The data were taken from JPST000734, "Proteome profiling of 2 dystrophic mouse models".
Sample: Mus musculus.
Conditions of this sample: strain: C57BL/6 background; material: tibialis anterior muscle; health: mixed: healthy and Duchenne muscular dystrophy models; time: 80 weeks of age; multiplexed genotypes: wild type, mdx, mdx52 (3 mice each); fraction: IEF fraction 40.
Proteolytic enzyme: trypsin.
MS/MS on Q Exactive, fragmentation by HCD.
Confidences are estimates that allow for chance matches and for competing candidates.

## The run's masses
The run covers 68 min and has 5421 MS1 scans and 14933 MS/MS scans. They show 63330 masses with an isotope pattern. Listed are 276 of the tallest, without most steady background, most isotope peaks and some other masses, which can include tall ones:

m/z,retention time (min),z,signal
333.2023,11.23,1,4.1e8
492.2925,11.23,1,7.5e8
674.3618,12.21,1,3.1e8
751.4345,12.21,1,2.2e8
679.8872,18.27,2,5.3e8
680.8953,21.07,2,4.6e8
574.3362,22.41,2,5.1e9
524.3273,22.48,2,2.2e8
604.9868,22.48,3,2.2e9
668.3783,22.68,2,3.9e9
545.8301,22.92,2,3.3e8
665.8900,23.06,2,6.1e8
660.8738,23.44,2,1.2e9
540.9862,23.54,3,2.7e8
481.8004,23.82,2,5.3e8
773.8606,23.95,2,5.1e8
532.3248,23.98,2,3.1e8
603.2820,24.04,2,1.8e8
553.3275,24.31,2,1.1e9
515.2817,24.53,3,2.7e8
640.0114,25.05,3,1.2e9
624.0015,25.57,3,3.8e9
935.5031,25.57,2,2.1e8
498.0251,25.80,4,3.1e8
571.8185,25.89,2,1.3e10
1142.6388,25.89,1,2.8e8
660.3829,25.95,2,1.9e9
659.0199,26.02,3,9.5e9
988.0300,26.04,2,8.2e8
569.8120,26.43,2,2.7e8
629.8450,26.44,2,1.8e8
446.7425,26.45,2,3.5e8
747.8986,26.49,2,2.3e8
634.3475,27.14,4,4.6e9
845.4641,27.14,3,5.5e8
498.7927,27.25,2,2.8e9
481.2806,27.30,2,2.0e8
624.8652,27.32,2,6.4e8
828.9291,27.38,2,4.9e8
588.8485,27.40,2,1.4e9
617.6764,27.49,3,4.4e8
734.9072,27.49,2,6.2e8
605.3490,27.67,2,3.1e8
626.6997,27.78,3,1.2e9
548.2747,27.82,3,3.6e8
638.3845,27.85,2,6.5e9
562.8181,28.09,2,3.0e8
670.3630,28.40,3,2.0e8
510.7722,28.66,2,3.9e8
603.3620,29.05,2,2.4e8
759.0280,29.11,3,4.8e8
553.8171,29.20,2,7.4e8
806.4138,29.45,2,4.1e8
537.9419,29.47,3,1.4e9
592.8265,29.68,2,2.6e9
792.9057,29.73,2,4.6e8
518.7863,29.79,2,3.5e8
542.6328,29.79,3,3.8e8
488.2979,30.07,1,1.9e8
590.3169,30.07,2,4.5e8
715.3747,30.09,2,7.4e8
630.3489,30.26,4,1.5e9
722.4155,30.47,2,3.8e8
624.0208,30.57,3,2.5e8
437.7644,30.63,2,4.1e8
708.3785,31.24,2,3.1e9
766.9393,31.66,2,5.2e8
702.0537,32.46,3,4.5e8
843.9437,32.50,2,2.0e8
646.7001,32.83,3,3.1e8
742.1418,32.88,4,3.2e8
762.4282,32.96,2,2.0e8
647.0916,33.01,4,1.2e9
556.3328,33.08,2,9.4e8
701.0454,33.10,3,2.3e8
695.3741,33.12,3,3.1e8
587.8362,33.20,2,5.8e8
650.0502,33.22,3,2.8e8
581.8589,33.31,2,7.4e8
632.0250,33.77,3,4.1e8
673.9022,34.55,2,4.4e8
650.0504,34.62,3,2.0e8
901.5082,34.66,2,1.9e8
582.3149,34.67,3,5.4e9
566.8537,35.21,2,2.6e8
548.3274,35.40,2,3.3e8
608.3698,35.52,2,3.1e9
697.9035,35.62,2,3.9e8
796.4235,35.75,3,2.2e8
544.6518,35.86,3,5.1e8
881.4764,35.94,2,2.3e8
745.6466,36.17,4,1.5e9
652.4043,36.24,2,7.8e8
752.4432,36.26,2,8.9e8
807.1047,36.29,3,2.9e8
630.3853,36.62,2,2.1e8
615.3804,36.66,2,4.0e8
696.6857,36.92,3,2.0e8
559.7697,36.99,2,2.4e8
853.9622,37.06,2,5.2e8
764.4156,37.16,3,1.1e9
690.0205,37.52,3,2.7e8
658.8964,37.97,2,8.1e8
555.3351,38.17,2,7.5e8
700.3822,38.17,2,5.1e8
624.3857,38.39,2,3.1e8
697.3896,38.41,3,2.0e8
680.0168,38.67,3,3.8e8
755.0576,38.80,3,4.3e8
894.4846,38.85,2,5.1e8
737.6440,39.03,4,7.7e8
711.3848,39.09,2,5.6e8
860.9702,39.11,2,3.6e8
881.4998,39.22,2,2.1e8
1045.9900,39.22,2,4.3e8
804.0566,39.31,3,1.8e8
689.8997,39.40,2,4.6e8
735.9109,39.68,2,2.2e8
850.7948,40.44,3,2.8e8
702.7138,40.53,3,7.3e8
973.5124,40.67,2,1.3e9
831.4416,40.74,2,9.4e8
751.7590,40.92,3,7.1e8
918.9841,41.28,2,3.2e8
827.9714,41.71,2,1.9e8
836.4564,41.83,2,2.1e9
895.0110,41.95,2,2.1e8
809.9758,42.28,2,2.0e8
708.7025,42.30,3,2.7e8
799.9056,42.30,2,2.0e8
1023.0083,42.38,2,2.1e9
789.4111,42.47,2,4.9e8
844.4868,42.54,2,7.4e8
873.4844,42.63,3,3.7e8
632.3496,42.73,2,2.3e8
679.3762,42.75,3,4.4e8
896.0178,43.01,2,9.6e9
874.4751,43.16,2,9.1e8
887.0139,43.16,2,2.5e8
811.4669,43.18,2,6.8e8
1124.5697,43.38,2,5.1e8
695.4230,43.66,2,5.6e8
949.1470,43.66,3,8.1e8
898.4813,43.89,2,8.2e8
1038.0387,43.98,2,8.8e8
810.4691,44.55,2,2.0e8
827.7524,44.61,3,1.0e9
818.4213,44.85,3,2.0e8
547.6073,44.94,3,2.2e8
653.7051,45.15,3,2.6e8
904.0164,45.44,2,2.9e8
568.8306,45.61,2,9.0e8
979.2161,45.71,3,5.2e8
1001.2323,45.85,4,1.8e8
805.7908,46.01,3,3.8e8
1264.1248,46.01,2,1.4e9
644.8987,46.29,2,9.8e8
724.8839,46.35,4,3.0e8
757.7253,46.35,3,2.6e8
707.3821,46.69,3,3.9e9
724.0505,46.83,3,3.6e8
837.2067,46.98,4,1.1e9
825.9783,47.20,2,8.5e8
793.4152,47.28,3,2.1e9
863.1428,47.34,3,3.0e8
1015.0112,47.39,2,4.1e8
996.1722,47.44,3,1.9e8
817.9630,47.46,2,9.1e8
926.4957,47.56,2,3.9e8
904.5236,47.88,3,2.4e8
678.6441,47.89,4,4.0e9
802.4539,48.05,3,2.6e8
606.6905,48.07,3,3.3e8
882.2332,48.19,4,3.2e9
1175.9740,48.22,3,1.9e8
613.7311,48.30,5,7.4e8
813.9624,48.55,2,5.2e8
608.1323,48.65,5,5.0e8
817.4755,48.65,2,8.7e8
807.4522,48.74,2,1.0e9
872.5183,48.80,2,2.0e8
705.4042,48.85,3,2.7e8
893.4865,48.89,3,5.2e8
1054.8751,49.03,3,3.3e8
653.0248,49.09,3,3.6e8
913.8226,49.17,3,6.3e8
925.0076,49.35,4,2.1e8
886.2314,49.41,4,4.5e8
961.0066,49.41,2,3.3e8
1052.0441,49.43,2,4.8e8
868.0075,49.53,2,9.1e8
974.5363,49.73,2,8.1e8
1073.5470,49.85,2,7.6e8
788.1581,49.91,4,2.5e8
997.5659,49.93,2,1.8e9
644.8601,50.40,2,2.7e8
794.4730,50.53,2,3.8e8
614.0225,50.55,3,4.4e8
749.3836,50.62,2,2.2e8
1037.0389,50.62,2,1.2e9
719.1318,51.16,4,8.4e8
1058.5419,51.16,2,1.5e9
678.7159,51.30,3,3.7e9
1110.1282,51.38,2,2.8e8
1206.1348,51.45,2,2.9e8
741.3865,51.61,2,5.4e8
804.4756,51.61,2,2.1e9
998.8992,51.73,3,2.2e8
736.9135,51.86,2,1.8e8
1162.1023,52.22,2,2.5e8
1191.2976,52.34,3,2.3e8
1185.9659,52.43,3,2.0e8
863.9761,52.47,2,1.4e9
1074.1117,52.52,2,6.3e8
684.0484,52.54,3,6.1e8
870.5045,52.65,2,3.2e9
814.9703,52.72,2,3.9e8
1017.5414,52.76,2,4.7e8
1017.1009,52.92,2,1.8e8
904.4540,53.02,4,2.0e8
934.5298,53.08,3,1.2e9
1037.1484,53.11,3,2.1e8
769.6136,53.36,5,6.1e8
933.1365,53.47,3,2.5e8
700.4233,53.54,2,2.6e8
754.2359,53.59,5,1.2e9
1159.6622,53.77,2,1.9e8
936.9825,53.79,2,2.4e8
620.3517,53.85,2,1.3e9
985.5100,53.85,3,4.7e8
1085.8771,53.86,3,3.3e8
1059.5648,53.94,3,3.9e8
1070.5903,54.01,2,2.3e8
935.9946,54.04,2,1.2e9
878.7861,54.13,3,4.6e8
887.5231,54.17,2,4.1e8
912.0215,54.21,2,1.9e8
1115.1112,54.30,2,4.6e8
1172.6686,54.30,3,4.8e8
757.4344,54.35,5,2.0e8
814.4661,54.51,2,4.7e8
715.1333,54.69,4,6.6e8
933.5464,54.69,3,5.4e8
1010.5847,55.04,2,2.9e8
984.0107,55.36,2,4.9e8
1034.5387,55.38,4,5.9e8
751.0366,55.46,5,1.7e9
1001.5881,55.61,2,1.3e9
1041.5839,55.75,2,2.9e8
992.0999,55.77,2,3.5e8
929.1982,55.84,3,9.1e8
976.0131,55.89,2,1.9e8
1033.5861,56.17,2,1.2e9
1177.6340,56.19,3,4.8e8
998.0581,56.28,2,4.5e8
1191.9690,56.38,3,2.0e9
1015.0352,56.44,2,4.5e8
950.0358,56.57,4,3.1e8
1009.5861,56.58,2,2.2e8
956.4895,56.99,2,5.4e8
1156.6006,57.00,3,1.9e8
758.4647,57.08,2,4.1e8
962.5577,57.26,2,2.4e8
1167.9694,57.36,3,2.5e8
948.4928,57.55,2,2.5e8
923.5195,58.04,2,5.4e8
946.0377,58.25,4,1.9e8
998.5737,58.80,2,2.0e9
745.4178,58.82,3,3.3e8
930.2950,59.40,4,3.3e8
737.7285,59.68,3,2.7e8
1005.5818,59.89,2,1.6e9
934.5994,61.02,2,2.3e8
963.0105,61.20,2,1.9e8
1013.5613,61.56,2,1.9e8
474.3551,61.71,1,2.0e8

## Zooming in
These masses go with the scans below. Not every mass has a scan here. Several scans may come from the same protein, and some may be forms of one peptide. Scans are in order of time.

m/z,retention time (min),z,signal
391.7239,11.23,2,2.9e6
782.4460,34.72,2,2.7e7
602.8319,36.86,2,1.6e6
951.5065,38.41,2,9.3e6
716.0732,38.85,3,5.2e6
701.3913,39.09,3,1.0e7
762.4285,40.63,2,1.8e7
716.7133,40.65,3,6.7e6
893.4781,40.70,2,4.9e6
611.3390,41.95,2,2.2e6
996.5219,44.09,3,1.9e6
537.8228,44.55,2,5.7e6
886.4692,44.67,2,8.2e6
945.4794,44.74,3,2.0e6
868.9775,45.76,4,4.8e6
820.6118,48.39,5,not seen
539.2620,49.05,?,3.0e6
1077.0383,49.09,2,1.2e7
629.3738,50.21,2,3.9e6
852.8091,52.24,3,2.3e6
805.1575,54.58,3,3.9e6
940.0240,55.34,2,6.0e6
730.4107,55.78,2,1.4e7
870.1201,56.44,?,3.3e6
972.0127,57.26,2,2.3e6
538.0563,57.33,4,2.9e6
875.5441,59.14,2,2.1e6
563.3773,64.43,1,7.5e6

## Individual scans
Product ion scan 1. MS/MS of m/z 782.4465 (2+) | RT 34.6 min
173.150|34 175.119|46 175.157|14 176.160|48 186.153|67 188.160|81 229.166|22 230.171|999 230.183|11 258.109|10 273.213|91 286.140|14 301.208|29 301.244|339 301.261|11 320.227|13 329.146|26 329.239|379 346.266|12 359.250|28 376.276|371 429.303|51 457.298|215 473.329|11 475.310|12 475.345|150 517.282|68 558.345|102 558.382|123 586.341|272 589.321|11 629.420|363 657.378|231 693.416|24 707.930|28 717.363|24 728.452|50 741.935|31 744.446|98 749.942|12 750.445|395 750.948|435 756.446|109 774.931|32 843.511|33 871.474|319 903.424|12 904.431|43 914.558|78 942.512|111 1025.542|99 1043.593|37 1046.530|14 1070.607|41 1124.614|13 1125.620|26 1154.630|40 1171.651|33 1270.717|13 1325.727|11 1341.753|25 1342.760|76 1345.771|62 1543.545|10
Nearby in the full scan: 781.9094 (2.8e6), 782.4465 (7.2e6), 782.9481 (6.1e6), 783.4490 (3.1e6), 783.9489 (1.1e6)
Peak assignments:
y1: 376.276
y2: 475.345
y4: 693.416
b1: 329.239
b2: 457.298
b3: 586.341
b4: 657.378
b5: 756.446
b6: 871.474
b7: 942.512
y1-NH3: 359.250
y3-CH4SO: 558.382
y4-CH4SO: 629.420
y5-CH4SO: 744.446
y6-CH4SO: 843.511
y7-CH4SO: 914.558
y8-CH4SO: 1043.593
y9-CH4SO: 1171.651
b8-CH4SO: 1025.542
b9-CH4SO: 1124.614
a1: 301.244
a2: 429.303
a3: 558.345
a5: 728.452
p-CH4SO²⁺: 750.445
internal QE: 258.109
internal AVD: 286.140
internal QEA: 329.146
intact tag: 230.171
p-CH4SO²⁺ M+1: 750.948
Likeliest peptide: (+229.16)-VQEAVDAM(+15.99)VK(+229.16) (99%)

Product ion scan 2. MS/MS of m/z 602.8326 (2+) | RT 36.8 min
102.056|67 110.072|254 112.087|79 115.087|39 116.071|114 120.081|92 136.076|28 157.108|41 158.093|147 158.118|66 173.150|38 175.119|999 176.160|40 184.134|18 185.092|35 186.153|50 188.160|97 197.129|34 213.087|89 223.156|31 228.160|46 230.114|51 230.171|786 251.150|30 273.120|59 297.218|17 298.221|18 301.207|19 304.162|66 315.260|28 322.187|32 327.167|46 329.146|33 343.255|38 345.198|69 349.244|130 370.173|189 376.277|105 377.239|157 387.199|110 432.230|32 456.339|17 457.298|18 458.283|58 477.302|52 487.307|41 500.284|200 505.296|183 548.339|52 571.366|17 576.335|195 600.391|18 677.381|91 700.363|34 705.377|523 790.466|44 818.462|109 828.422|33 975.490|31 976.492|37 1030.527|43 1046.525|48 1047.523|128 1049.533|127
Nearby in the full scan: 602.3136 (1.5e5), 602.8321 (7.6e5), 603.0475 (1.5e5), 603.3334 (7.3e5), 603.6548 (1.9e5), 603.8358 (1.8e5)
Peak assignments:
y1: 175.119
y3: 387.199
y4: 500.284
y6: 700.363
y7: 828.422
b1: 377.239
b2: 505.296
b3: 576.335
b4: 705.377
b5: 818.462
y1-H2O: 157.108
y1-NH3: 158.093
y2-NH3: 273.120
y3-NH3: 370.173
a1: 349.244
a2: 477.302
a3: 548.339
a4: 677.381
a5: 790.466
internal PD-CO: 185.092
internal PD: 213.087
internal QAE: 329.146
immonium E: 102.056
immonium R-NH3: 112.087
immonium F: 120.081
intact tag: 230.171
Likeliest peptide: (+229.16)-FQAEIPDR (99%)

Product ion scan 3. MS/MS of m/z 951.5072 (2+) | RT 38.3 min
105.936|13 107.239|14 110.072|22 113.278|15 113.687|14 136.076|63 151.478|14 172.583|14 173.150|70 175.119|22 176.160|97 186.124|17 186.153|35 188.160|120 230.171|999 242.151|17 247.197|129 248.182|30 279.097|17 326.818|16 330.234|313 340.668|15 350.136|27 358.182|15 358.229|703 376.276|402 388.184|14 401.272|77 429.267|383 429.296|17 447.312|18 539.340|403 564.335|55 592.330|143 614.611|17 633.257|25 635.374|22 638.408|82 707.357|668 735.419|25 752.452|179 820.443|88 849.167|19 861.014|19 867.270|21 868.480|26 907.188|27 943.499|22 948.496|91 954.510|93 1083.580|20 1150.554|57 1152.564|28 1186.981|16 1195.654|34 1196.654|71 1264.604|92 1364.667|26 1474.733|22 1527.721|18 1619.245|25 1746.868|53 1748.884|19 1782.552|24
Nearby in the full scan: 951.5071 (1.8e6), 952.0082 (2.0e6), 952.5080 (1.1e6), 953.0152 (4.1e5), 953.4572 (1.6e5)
Peak assignments:
y1: 376.276
y2: 539.340
y3: 638.408
y4: 752.452
y6: 954.510
y8: 1195.654
b1: 358.229
b2: 429.267
b3: 592.330
b4: 707.357
b5: 820.443
b6: 948.496
b8: 1150.554
b9: 1264.604
y4-NH3: 735.419
a1: 330.234
a2: 401.272
a3: 564.335
internal LQ: 242.151
internal YD: 279.097
internal AYD: 350.136
immonium Y: 136.076
intact tag: 230.171
Likeliest peptide: (+229.16)-QAYDLQSDNVYK(+229.16) (99%)

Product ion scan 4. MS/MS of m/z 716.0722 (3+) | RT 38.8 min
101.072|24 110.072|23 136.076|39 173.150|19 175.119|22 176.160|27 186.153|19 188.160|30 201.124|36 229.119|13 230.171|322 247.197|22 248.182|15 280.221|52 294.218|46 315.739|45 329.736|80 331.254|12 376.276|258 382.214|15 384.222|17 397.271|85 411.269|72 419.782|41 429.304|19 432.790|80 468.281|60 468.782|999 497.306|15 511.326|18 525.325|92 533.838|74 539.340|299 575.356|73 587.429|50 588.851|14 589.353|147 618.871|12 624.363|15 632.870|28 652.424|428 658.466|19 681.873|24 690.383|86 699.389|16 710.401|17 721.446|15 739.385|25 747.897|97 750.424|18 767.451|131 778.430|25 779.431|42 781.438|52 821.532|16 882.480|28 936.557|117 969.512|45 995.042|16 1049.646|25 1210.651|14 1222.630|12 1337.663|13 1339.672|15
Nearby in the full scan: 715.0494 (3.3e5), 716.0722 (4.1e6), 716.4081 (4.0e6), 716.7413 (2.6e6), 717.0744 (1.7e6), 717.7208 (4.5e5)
Peak assignments:
y1: 376.276
y2: 539.340
y3: 652.424
y4: 767.451
y5: 882.480
y6: 969.512
y8: 1210.651
b1: 587.429
b1²⁺: 294.218
b2: 658.466
b2²⁺: 329.736
b3: 821.532
b3²⁺: 411.269
b4: 936.557
b4²⁺: 468.782
b5: 1049.646
b5²⁺: 525.325
b6²⁺: 589.353
b7²⁺: 632.870
b8²⁺: 690.383
b9²⁺: 747.897
y4-NH3: 750.424
b8-NH3²⁺: 681.873
b9-NH3²⁺: 739.385
p-NH3³⁺: 710.401
internal DL-CO: 201.124
internal DL: 229.119
immonium Q: 101.072
immonium Y: 136.076
intact tag: 230.171
Likeliest peptide: (+229.16)-K(+229.16)AYDLQSDN(+0.98)LYK(+229.16) (99%)

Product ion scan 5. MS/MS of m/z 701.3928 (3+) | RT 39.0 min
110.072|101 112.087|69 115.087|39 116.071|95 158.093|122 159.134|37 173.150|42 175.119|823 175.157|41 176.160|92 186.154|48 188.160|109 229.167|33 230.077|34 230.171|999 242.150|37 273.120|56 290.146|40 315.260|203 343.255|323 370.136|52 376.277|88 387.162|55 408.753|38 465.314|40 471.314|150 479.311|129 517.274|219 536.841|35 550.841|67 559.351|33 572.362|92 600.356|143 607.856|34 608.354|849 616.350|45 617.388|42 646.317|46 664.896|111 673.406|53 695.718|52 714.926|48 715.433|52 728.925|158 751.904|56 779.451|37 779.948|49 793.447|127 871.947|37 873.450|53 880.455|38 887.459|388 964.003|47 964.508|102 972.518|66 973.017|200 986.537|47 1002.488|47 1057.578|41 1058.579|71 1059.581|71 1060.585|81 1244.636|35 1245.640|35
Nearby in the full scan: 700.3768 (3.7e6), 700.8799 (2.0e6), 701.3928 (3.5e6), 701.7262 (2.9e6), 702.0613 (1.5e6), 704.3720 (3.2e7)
Peak assignments:
y1: 175.119
y2: 290.146
y4: 517.274
y5: 646.317
y7: 887.459
y8: 1002.488
y10²⁺: 751.904
y12²⁺: 880.455
b1: 343.255
b2: 471.314
b3: 600.356
b4²⁺: 479.311
b5²⁺: 550.841
b6²⁺: 608.354
b7²⁺: 664.896
b8²⁺: 728.925
b9²⁺: 793.447
y1-NH3: 158.093
y2-NH3: 273.120
y3-NH3: 387.162
y12-NH3²⁺: 871.947
a1: 315.260
a3: 572.362
p-NH3³⁺: 695.718
internal ND: 230.077
internal LQ: 242.150
internal K(+229.16)E(+14.02)D: 616.350
immonium R-NH3: 112.087
intact tag: 230.171
Likeliest peptide: (+229.16)-LQEK(+229.16)E(+14.02)DLQELNDR (90%)

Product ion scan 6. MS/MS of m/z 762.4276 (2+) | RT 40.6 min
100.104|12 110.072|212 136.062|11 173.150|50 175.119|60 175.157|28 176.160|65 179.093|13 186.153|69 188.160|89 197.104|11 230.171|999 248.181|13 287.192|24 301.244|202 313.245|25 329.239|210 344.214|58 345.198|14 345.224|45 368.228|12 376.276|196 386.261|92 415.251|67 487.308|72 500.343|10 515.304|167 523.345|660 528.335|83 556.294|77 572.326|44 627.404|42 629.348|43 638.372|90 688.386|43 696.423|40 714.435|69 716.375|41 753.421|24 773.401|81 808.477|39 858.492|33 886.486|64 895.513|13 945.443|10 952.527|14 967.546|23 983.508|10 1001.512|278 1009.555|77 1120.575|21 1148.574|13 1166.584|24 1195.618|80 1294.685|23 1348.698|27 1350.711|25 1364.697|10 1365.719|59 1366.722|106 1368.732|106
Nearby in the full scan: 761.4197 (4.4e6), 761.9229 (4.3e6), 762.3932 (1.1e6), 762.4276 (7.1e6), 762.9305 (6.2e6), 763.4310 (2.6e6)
Peak assignments:
y1: 376.276
y2: 523.345
y3: 638.372
y5: 808.477
y6: 895.513
y7: 952.527
y8: 1009.555
y10: 1195.618
b1: 329.239
b2: 386.261
b3: 515.304
b4: 572.326
b5: 629.348
b6: 716.375
b7: 773.401
b8: 886.486
b9: 1001.512
b10: 1148.574
y9-H2O: 1120.575
b9-H2O: 983.508
a1: 301.244
a3: 487.308
a6: 688.386
a8: 858.492
p-H2O²⁺: 753.421
intact tag: 230.171
Likeliest peptide: (+229.16)-VGEGGSGIDFK(+229.16) (99%)

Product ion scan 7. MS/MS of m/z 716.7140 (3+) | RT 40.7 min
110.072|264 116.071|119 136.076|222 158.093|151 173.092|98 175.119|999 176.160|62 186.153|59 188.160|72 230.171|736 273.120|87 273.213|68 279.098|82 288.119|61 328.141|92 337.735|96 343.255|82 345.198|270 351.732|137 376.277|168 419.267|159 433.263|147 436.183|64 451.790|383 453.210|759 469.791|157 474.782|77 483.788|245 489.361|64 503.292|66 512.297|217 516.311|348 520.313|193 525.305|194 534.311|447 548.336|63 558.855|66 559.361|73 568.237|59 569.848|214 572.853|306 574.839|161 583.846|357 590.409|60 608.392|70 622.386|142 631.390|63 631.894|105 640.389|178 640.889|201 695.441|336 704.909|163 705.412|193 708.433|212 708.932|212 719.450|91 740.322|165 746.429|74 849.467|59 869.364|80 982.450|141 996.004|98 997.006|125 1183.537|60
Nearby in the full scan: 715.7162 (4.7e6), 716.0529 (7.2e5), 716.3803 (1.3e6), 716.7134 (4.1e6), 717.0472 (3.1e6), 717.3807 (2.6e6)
Peak assignments:
y1: 175.119
y3: 453.210
y4: 568.237
y6: 740.322
y7: 869.364
y8: 982.450
b1: 345.198
b2²⁺: 351.732
b3²⁺: 433.263
b4²⁺: 483.788
b5²⁺: 534.311
b6²⁺: 583.846
b7²⁺: 640.389
b8²⁺: 704.909
y1-NH3: 158.093
y2-NH3: 273.120
y3-NH3: 436.183
b4-H2O²⁺: 474.782
b5-H2O²⁺: 525.305
b6-H2O²⁺: 574.839
b9-H2O²⁺: 746.429
internal TA: 173.092
internal DY: 279.098
internal TAD: 288.119
immonium Y: 136.076
intact tag: 230.171
b7²⁺ M+1: 640.889
b8²⁺ M+1: 705.412
Likeliest peptide: (+229.16)-DK(+229.16)YTTVLETADYDR (99%)

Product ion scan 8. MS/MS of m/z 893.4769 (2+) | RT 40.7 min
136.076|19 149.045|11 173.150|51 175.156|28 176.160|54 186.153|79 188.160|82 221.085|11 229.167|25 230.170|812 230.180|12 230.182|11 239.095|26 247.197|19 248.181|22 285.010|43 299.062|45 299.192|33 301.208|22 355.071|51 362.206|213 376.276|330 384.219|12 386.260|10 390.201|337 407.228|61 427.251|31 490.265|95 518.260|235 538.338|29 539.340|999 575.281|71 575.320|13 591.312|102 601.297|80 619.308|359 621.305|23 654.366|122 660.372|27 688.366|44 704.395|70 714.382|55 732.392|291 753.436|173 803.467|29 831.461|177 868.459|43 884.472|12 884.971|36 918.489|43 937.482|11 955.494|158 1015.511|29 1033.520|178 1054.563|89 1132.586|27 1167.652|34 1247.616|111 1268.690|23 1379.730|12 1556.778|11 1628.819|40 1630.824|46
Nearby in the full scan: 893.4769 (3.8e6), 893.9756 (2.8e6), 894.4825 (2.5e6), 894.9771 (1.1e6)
Peak assignments:
y1: 376.276
y2: 539.340
y3: 654.366
y4: 753.436
y5: 868.459
y6: 955.494
y7: 1054.563
y8: 1167.652
y9: 1268.690
b1: 390.201
b2: 518.260
b3: 619.308
b4: 732.392
b5: 831.461
b6: 918.489
b7: 1033.520
b8: 1132.586
b9: 1247.616
y6-H2O: 937.482
y8-H2O²⁺: 575.320
y10-NH3: 1379.730
b3-H2O: 601.297
b4-H2O: 714.382
b7-H2O: 1015.511
a1: 362.206
a2: 490.265
a3: 591.312
a4: 704.395
a5: 803.467
p-H2O²⁺: 884.472
p-NH3²⁺: 884.971
immonium Y: 136.076
intact tag: 230.170
Likeliest peptide: (+229.16)-C(+57.02)QTLVSDVDYK(+229.16) (99%)

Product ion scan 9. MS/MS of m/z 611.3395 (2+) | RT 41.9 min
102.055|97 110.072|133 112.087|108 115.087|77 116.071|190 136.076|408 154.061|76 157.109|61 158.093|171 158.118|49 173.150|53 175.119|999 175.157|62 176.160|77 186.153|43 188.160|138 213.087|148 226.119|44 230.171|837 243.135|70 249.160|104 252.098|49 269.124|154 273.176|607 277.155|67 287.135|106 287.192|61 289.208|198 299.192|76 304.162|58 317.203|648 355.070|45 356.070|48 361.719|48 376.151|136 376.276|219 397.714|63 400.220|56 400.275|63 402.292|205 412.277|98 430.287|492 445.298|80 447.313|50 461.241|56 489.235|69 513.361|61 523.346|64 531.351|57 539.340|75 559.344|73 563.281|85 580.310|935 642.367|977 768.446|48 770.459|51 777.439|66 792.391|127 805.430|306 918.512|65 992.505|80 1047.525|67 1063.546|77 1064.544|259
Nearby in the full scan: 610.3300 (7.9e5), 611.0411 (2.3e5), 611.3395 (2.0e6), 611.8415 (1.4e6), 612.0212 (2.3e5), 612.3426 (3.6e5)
Peak assignments:
y1: 175.119
y2: 304.162
y4: 580.310
y6: 792.391
b1: 317.203
b2: 430.287
b4: 642.367
b5: 805.430
b6: 918.512
y1-H2O: 157.109
y1-NH3: 158.093
y2-NH3: 287.135
y3-NH3: 400.220
y4-NH3: 563.281
b2-H2O: 412.277
a1: 289.208
a2: 402.292
a5: 777.439
internal PD: 213.087
internal LE: 243.135
internal YL-CO: 249.160
internal YL: 277.155
internal PDY: 376.151
internal LPDY: 489.235
immonium E: 102.055
immonium R-NH3: 112.087
immonium Y: 136.076
intact tag: 230.171
Likeliest peptide: (+229.16)-SLPDYLER (99%)

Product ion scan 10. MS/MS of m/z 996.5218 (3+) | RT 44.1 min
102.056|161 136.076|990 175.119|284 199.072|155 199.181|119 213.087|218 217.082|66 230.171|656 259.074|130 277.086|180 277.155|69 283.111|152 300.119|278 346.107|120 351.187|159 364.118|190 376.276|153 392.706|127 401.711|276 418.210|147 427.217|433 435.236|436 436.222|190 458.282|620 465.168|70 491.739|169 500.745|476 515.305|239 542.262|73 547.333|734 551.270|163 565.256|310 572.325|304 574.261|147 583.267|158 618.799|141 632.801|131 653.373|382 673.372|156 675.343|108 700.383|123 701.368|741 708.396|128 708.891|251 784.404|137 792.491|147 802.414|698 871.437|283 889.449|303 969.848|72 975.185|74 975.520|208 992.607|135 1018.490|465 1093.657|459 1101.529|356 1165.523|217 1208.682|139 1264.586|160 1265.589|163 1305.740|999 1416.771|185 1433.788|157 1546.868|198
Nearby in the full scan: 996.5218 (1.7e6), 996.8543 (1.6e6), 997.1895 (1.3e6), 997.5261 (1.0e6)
Peak assignments:
y1: 175.119
y3: 435.236
y4: 792.491
y6: 992.607
y7: 1093.657
y7²⁺: 547.333
y8: 1208.682
y9: 1305.740
y9²⁺: 653.373
y10: 1433.788
y11: 1546.868
b1: 458.282
b2: 515.305
b3: 572.325
b4: 701.368
b4²⁺: 351.187
b5: 802.414
b5²⁺: 401.711
b6: 889.449
b7: 1018.490
b8: 1165.523
b8²⁺: 583.267
y3-NH3: 418.210
y10-NH3: 1416.771
y10-H2O²⁺: 708.396
y10-NH3²⁺: 708.891
b5-H2O: 784.404
b5-H2O²⁺: 392.706
b6-H2O: 871.437
b6-H2O²⁺: 436.222
b7-H2O²⁺: 500.745
b8-CH4SO: 1101.529
b8-H2O²⁺: 574.261
b9-CH4SO: 1264.586
a4: 673.372
p-CH4SO³⁺: 975.185
internal SE-H2O: 199.072
internal PD: 213.087
internal SE: 217.082
internal EM(+15.99)-H2O: 259.074
internal EM(+15.99): 277.086
internal YL: 277.155
internal SEM(+15.99)-H2O: 346.107
internal SEM(+15.99): 364.118
internal TSEM(+15.99): 465.168
immonium E: 102.056
immonium Y: 136.076
intact tag: 230.171
p-CH4SO³⁺ M+1: 975.520
b9-CH4SO M+1: 1265.589
Likeliest peptide: (+229.16)-K(+100.02)GGETSEM(+15.99)YLIQPDTSIK(+229.16)PYR (90%)

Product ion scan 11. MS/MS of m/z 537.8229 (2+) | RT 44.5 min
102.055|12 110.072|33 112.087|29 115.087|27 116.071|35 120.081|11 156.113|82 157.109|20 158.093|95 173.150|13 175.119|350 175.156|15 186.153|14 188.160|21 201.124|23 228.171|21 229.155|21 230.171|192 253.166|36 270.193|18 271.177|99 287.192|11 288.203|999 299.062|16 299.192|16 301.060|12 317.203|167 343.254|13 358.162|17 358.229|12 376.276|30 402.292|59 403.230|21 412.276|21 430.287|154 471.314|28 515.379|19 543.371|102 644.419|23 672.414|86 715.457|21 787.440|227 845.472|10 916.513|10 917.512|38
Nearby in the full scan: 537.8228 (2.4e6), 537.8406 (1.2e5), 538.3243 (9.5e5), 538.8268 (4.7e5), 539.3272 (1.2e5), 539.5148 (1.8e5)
Peak assignments:
y1: 175.119
y2: 288.203
y3: 403.230
b1: 317.203
b2: 430.287
b3: 543.371
b4: 672.414
b5: 787.440
y1-H2O: 157.109
y1-NH3: 158.093
y2-H2O: 270.193
y2-NH3: 271.177
b2-H2O: 412.276
a2: 402.292
a3: 515.379
a4: 644.419
internal LED: 358.162
immonium E: 102.055
immonium R-NH3: 112.087
intact tag: 230.171
Likeliest peptide: (+229.16)-SILEDLR (75%); or (+229.16)-SIIEDLR (20%)

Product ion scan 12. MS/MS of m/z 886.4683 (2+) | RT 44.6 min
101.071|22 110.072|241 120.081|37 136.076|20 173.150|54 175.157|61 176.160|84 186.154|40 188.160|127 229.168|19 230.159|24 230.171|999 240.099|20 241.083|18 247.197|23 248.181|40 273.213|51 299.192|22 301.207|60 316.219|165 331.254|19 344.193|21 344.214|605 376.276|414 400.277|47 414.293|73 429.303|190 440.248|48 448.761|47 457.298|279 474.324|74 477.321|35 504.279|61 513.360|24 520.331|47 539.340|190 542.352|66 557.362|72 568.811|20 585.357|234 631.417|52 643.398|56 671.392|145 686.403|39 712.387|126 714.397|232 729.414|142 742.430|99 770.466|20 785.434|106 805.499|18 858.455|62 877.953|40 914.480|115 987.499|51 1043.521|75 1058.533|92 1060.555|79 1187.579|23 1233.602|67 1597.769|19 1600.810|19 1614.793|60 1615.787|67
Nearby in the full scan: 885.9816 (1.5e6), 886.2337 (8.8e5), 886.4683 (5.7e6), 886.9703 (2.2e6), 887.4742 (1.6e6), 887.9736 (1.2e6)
Peak assignments:
y1: 376.276
y2: 539.340
y3: 729.414
y4: 858.455
y5: 987.499
y6: 1058.533
y7: 1187.579
b1: 344.214
b2: 457.298
b3: 585.357
b4: 714.397
b5: 785.434
b6: 914.480
b7: 1043.521
b8: 1233.602
y3-NH3: 712.387
a1: 316.219
a2: 429.303
a3: 557.362
a4: 686.403
p-NH3²⁺: 877.953
immonium Q: 101.071
immonium Y: 136.076
intact tag: 230.171
Likeliest peptide: (+229.16)-NLQEAEEW(+3.99)YK(+229.16) (90%)

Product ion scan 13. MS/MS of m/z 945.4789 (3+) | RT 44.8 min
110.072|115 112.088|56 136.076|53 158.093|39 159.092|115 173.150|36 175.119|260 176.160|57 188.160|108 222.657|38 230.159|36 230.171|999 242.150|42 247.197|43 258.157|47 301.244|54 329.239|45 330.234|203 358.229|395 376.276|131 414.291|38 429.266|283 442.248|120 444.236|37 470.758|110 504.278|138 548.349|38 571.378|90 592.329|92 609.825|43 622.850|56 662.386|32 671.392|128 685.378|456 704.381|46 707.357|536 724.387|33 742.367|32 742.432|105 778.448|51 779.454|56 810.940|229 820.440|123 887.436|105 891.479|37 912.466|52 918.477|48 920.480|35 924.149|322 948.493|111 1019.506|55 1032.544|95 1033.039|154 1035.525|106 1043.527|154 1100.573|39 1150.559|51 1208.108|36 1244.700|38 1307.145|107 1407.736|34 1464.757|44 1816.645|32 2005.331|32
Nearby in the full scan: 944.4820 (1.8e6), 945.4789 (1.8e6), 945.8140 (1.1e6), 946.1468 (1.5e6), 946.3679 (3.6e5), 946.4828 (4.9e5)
Compared with scan 3, the neutral mass is about 932.42 Da heavier. Shared peaks include scan 3's b1, b2, b3, b4, b5, b6 and b8.
Peak assignments:
y1: 175.119
b1: 358.229
b2: 429.266
b3: 592.329
b4: 707.357
b5: 820.440
b6: 948.493
b7: 1035.525
b8: 1150.559
b14²⁺: 1043.527
y1-NH3: 158.093
y2-CH4SO: 258.157
y3-CH4SO: 444.236
y5-CH4SO: 685.378
y7-CH4SO: 887.436
y8-CH4SO: 1244.700
a1: 330.234
p-CH4SO³⁺: 924.149
immonium R-NH3: 112.088
immonium Y: 136.076
immonium W: 159.092
intact tag: 230.171
Likeliest peptide: (+229.16)-QAYDLQSDNVYK(+229.16)SDLQWM(+15.99)R (98%)

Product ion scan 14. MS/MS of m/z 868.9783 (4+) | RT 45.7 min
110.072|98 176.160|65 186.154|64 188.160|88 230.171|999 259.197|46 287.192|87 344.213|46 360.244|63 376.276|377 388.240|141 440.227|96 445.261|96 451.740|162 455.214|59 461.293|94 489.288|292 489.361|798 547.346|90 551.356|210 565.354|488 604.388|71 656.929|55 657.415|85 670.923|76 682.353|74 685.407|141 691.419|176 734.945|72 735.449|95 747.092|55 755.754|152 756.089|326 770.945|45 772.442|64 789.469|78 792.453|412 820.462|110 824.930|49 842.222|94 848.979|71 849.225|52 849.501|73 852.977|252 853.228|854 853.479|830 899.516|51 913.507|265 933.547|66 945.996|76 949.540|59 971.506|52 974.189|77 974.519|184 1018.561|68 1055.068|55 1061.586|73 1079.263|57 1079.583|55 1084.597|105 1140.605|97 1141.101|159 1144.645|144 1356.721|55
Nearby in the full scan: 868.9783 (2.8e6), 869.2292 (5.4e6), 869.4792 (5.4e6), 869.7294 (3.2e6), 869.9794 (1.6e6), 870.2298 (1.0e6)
Peak assignments:
y1: 376.276
y2: 489.361
y3: 604.388
y4: 691.419
y5: 820.462
y6: 933.547
b1: 287.192
b2: 388.240
b3: 489.288
b5: 685.407
b6: 772.442
b7²⁺: 565.354
b10²⁺: 734.945
b11²⁺: 792.453
b17³⁺: 755.754
y8-CH4SO: 1144.645
y10-CH4SO: 1356.721
a1: 259.197
a2: 360.244
a3: 461.293
a5: 657.415
p-CH4SO⁴⁺: 852.977
internal ARPD: 440.227
internal PLED: 455.214
intact tag: 230.171
b10²⁺ M+1: 735.449
b17³⁺ M+1: 756.089
p-CH4SO⁴⁺ M+1: 853.228
p-CH4SO⁴⁺ M+2: 853.479
Likeliest peptide: (+229.16)-GTTPVSK(+229.16)PLEDIEARPDM(+15.99)QLESDLK(+229.16) (99%)

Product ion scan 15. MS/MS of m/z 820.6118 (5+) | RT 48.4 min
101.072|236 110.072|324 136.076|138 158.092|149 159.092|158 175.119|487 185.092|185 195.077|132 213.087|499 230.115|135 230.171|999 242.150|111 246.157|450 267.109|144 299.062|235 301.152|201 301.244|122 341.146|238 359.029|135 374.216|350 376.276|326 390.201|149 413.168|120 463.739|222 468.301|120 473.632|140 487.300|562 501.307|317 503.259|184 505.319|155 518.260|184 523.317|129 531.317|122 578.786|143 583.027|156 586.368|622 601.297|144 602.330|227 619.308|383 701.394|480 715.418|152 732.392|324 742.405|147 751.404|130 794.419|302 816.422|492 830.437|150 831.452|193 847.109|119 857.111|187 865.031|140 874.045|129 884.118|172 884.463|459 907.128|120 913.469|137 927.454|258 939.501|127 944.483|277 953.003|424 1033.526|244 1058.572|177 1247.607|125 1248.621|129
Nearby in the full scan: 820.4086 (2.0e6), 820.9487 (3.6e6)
Peak assignments:
y1: 175.119
y2: 246.157
y3: 374.216
y4: 487.300
y5: 586.368
y6: 701.394
y7: 816.422
y8: 944.483
y10²⁺: 578.786
b1: 390.201
b2: 518.260
b3: 619.308
b4: 732.392
b7: 1033.526
b9: 1247.607
b12²⁺: 953.003
b15³⁺: 751.404
b16³⁺: 794.419
y1-NH3: 158.092
y8-NH3: 927.454
y8-H2O²⁺: 463.739
b3-H2O: 601.297
internal PD-CO: 185.092
internal PD: 213.087
internal QT: 230.115
internal IQ: 242.150
internal HE: 267.109
internal PDQ: 341.146
immonium Q: 101.072
immonium H: 110.072
immonium Y: 136.076
immonium W: 159.092
intact tag: 230.171
b9 M+1: 1248.621
Likeliest peptide: (+229.16)-C(+57.02)QTLVSDVDYK(+229.16)HPLHEWTC(+57.02)LPDQN(+0.98)DVIQAR picked at isotope +2 (90%)

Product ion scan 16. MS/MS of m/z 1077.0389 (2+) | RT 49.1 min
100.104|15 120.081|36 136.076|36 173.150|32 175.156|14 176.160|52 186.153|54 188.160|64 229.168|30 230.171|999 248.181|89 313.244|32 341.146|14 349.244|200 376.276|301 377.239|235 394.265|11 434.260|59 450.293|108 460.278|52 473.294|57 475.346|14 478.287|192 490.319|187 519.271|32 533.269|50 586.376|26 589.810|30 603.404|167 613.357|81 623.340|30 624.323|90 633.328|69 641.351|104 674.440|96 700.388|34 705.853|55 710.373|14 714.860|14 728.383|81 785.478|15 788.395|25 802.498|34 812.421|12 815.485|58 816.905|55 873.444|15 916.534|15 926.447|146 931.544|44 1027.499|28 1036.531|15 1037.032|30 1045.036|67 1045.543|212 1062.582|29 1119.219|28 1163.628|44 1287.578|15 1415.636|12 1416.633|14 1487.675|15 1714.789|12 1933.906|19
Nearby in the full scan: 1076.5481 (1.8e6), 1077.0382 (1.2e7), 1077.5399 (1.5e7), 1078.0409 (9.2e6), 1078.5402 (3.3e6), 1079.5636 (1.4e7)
Peak assignments:
y1: 376.276
y2: 490.319
y3: 603.404
y4: 674.440
y5: 802.498
y6: 931.544
y7: 1062.582
y8: 1163.628
b1: 377.239
b2: 478.287
b3: 641.351
b4: 728.383
y2-NH3: 473.294
y3-NH3: 586.376
y5-NH3: 785.478
b2-H2O: 460.278
b3-H2O: 623.340
b4-H2O: 710.373
b6-CH4SO: 926.447
b7-CH4SO: 1027.499
b9-CH4SO: 1287.578
b10-CH4SO: 1415.636
a1: 349.244
a2: 450.293
a3: 613.357
a4: 700.388
p-CH4SO²⁺: 1045.036
immonium F: 120.081
immonium Y: 136.076
intact tag: 230.171
b10-CH4SO M+1: 1416.633
Likeliest peptide: (+229.16)-FTYSM(+15.99)DTMEQALNK(+229.16) (99%)

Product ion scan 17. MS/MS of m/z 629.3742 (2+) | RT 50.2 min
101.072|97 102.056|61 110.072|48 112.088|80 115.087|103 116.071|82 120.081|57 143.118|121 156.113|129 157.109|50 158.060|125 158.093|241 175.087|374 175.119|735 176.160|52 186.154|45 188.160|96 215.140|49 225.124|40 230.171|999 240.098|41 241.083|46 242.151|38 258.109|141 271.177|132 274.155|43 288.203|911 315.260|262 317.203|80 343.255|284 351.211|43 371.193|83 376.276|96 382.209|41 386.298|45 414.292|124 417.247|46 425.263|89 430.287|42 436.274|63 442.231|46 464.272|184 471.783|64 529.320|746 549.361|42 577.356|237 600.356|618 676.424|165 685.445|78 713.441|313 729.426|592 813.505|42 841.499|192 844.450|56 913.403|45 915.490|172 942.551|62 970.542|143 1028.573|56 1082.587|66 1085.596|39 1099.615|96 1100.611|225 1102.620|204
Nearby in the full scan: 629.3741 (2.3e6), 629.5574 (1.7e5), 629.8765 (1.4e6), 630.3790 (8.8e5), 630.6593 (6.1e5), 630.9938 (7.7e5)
Peak assignments:
y1: 175.119
y2: 288.203
y3: 417.247
y6: 729.426
y7: 844.450
y8: 915.490
b1: 343.255
b2: 414.292
b3: 529.320
b4: 600.356
b5: 713.441
b6: 841.499
b7: 970.542
y1-H2O: 157.109
y1-NH3: 158.093
y2-NH3: 271.177
a1: 315.260
a2: 386.298
a5: 685.445
a6: 813.505
a7: 942.551
internal QE-H2O: 240.098
internal LQ: 242.151
internal QE: 258.109
internal LQE: 371.193
internal ALQE: 442.231
immonium Q: 101.072
immonium E: 102.056
immonium R-NH3: 112.088
intact tag: 230.171
Likeliest peptide: (+229.16)-LADALQELR (99%)

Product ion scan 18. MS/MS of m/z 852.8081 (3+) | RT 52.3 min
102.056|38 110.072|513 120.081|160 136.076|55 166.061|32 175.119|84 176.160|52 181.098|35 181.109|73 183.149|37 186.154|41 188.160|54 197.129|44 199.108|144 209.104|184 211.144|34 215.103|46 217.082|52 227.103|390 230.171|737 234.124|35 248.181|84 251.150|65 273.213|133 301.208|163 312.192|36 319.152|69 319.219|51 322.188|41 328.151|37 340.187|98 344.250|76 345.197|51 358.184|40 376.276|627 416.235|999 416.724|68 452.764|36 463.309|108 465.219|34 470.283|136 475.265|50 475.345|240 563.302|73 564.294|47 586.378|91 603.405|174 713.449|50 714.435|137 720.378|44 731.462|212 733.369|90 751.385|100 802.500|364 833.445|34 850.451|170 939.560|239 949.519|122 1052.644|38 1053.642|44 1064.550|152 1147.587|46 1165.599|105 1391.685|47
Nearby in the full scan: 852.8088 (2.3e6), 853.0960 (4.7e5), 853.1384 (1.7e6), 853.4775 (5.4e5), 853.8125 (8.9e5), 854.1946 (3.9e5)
Peak assignments:
y1: 376.276
y2: 475.345
y3: 603.405
y4: 731.462
y5: 802.500
y6: 939.560
y6²⁺: 470.283
y7: 1052.644
b1: 301.208
b2: 416.235
b3: 563.302
b5: 751.385
b6: 850.451
b7: 949.519
b8: 1064.550
b9: 1165.599
b11: 1391.685
y3-NH3: 586.378
y4-H2O: 713.449
y4-NH3: 714.435
b5-H2O: 733.369
b9-H2O: 1147.587
a1: 273.213
internal TP-H2O: 181.098
internal HA-CO: 181.109
internal TP: 199.108
internal HA: 209.104
internal VD: 215.103
internal DT: 217.082
internal PE: 227.103
internal IH: 251.150
internal IHA: 322.188
internal TPE: 328.151
internal PEI: 340.187
internal HAQQ: 465.219
immonium E: 102.056
immonium H: 110.072
immonium F: 120.081
intact tag: 230.171
y7 M+1: 1053.642
Likeliest peptide: (+229.16)-AN(+0.98)FTSVVDTPEIIHAQQVK(+229.16) (99%)

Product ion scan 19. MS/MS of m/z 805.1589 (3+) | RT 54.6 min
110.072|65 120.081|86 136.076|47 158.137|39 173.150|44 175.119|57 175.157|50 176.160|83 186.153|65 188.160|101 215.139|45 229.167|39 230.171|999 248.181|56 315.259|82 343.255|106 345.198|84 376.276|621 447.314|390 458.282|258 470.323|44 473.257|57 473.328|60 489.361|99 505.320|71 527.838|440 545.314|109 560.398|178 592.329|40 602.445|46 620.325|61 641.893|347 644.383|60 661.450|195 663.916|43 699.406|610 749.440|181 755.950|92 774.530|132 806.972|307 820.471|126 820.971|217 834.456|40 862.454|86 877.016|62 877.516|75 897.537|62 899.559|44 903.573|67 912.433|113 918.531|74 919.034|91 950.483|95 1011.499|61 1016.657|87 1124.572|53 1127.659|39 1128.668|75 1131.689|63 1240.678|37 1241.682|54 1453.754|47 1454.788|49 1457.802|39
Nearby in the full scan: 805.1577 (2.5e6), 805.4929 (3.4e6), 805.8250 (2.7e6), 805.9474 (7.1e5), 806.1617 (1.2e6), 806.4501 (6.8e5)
Peak assignments: none
Likeliest peptide: no confident match

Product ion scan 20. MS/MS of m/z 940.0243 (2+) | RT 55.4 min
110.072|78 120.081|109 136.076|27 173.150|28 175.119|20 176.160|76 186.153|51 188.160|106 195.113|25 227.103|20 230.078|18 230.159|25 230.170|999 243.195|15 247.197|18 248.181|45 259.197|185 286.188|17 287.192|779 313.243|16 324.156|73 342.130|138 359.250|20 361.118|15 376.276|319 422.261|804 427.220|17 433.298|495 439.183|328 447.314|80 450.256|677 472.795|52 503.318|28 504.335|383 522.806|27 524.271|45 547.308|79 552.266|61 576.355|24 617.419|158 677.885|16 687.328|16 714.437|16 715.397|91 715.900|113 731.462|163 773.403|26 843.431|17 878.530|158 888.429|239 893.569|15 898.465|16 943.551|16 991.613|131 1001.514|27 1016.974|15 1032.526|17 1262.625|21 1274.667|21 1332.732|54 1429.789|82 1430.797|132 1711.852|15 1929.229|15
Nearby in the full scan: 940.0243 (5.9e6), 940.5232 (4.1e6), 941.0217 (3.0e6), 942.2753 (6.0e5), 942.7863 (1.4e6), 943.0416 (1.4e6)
Peak assignments:
y1: 376.276
y2: 433.298
y3: 504.335
y4: 617.419
y5: 731.462
y6: 878.530
y7: 991.613
y10: 1332.732
y11: 1429.789
y11²⁺: 715.397
b1: 287.192
b2: 450.256
b3: 547.308
b5: 773.403
b6: 888.429
b7: 1001.514
b9: 1262.625
y1-NH3: 359.250
y5-NH3: 714.437
a1: 259.197
a2: 422.261
internal PP: 195.113
internal PE: 227.103
internal PPE: 324.156
internal PED: 342.130
internal PPED: 439.183
internal PPEDI: 552.266
immonium F: 120.081
immonium Y: 136.076
intact tag: 230.170
y11²⁺ M+1: 715.900
y11 M+1: 1430.797
Likeliest peptide: (+229.16)-GYPPEDIFNLAGK(+229.16) (99%)

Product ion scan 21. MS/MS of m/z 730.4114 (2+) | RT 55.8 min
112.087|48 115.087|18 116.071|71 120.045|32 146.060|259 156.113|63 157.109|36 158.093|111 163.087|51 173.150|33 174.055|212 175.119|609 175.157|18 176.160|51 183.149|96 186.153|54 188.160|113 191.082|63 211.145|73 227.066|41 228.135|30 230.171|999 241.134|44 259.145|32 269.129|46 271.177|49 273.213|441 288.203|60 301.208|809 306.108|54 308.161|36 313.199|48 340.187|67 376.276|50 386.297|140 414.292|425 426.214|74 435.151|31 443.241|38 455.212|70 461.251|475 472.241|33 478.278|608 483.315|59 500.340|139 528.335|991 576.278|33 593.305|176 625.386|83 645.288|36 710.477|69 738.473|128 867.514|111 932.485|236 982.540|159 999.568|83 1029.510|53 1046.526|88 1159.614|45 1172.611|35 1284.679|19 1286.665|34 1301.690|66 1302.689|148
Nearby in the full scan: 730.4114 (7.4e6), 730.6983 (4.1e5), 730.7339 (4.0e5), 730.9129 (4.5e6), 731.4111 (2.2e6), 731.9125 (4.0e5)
Peak assignments:
y1: 175.119
y2: 288.203
y3: 478.278
y4: 593.305
y7: 932.485
y8: 1046.526
y9: 1159.614
b1: 301.208
b2: 414.292
b3: 528.335
b4: 625.386
b5: 738.473
b6: 867.514
b7: 982.540
b8: 1172.611
y1-H2O: 157.109
y1-NH3: 158.093
y2-NH3: 271.177
y3-NH3: 461.251
y4-NH3: 576.278
y8-NH3: 1029.510
a1: 273.213
a2: 386.297
a3: 500.340
a5: 710.477
internal PL-CO: 183.149
internal PL: 211.145
internal LN: 228.135
internal DW(+3.99): 306.108
internal PLE: 340.187
internal EDW(+3.99): 435.151
internal PLED: 455.212
internal PLEDW(+3.99): 645.288
immonium R-NH3: 112.087
intact tag: 230.171
Likeliest peptide: (+229.16)-ALNPLEDW(+3.99)LR (90%)

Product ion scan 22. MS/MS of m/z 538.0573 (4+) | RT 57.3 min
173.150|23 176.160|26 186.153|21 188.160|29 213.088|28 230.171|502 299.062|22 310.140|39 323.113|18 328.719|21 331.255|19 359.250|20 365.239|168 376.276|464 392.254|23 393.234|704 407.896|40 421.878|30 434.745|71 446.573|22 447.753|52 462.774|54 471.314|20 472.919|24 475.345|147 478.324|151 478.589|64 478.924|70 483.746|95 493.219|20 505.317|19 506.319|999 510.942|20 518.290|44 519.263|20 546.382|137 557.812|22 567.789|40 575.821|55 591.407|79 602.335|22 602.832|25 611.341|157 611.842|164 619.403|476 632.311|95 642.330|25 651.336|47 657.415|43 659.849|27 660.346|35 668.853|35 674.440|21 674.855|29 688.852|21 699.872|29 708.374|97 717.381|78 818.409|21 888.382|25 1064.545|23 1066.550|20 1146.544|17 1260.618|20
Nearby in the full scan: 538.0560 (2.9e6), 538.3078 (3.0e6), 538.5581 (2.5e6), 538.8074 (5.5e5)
Peak assignments:
y1: 376.276
y2: 475.345
y3: 546.382
y4: 674.440
y8²⁺: 575.821
y9²⁺: 611.341
y10²⁺: 668.853
y11²⁺: 717.381
b1: 393.234
b2: 506.319
b3: 619.403
y1-NH3: 359.250
y4-NH3: 657.415
y7-H2O²⁺: 518.290
y9-H2O²⁺: 602.335
y9-NH3²⁺: 602.832
y10-H2O²⁺: 659.849
y10-NH3²⁺: 660.346
y11-H2O²⁺: 708.374
a1: 365.239
a2: 478.324
a3: 591.407
internal PD: 213.088
internal PPD: 310.140
intact tag: 230.171
y9²⁺ M+1: 611.842
Likeliest peptide: (+229.16)-YLLPPDAPELVQAVK(+229.16) with a calcium ion in place of two protons (+37.947 Da); the site is not settled (90%)

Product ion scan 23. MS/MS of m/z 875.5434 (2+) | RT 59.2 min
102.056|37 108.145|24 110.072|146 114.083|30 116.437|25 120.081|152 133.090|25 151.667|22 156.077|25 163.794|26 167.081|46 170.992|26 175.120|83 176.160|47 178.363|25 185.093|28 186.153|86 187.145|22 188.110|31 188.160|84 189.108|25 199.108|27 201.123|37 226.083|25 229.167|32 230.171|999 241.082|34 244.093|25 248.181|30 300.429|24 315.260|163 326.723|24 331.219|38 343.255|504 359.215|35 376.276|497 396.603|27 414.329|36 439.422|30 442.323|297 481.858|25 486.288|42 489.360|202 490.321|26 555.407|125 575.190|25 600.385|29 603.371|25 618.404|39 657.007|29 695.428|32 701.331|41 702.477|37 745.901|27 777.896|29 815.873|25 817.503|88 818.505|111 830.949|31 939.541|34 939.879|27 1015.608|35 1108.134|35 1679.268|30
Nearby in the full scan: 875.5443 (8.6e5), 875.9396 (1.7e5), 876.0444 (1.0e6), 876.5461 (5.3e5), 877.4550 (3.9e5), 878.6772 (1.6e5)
Peak assignments:
y1: 376.276
y2: 489.360
y3: 618.404
b1: 343.255
b2: 442.323
b3: 555.407
b4: 702.477
b5: 817.503
a1: 315.260
a2: 414.329
immonium E: 102.056
immonium F: 120.081
intact tag: 230.171
Likeliest peptide: (+229.16)-LVIFDTTLEIK(+229.16) (99%)

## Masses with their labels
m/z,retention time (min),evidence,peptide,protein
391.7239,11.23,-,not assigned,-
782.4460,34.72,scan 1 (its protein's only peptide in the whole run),(+229.16)-VQEAVDAM(+15.99)VK(+229.16),Fam136a (rests on one peptide)
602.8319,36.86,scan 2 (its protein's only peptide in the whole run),(+229.16)-FQAEIPDR,Mta2 (rests on one peptide)
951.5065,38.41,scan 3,(+229.16)-QAYDLQSDNVYK(+229.16),Neb
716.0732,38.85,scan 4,(+229.16)-K(+229.16)AYDLQSDN(+0.98)LYK(+229.16),Neb
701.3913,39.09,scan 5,(+229.16)-LQEK(+229.16)E(+14.02)DLQELNDR,Lmna
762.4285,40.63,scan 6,(+229.16)-VGEGGSGIDFK(+229.16),Huwe1
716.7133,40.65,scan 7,(+229.16)-DK(+229.16)YTTVLETADYDR,Neb
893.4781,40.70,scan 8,(+229.16)-C(+57.02)QTLVSDVDYK(+229.16),Neb
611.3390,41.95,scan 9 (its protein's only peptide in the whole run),(+229.16)-SLPDYLER,Apob (rests on one peptide)
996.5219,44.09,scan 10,(+229.16)-K(+100.02)GGETSEM(+15.99)YLIQPDTSIK(+229.16)PYR,Fgb
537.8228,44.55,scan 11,(+229.16)-SILEDLR (I or L uncertain),Fgb (or a close relative)
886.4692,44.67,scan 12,(+229.16)-NLQEAEEW(+3.99)YK(+229.16),Vim (or a close relative)
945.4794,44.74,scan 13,(+229.16)-QAYDLQSDNVYK(+229.16)SDLQWM(+15.99)R,Neb
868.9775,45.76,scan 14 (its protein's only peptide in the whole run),(+229.16)-GTTPVSK(+229.16)PLEDIEARPDM(+15.99)QLESDLK(+229.16),Svil (rests on one peptide)
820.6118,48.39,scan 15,(+229.16)-C(+57.02)QTLVSDVDYK(+229.16)HPLHEWTC(+57.02)LPDQN(+0.98)DVIQAR picked at isotope +2,Neb
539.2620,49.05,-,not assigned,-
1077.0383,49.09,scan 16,(+229.16)-FTYSM(+15.99)DTMEQALNK(+229.16),Neb
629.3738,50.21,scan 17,(+229.16)-LADALQELR,Lmna
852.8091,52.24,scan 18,(+229.16)-AN(+0.98)FTSVVDTPEIIHAQQVK(+229.16),Neb
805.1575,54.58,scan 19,not assigned,-
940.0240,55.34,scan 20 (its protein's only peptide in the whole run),(+229.16)-GYPPEDIFNLAGK(+229.16),Nans (rests on one peptide)
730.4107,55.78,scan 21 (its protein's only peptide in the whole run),(+229.16)-ALNPLEDW(+3.99)LR,Vars1 (rests on one peptide)
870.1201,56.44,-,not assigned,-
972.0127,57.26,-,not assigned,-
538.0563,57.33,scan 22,(+229.16)-YLLPPDAPELVQAVK(+229.16) with a calcium ion in place of two protons (+37.947 Da) (unlocalised),Neb
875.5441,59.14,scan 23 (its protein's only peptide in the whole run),(+229.16)-LVIFDTTLEIK(+229.16),Prkag3 (rests on one peptide)
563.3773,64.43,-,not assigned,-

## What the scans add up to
- Scans 3, 4, 7, 8, 13, 15, 16, 18 and 22: 9 peptides of Nebulin (Neb, A0A571BF58). These scans cover residues 178-192, 1720-1733, 2640-2651, 3126-3144, 3582-3623, 5402-5415 and 6817-6835 of its 7523 residues.
- Scans 5 and 17: 2 peptides of Prelamin-A/C (Lmna, P48678). These scans cover residues 29-41 and 241-249 of its 665 residues.
- Scans 10 and 11: 2 peptides of Fibrinogen beta chain (Fgb, Q8K0E8). These scans cover residues 190-196 and 237-257 of its 481 residues. 1 of the peptides could also come from a close relative.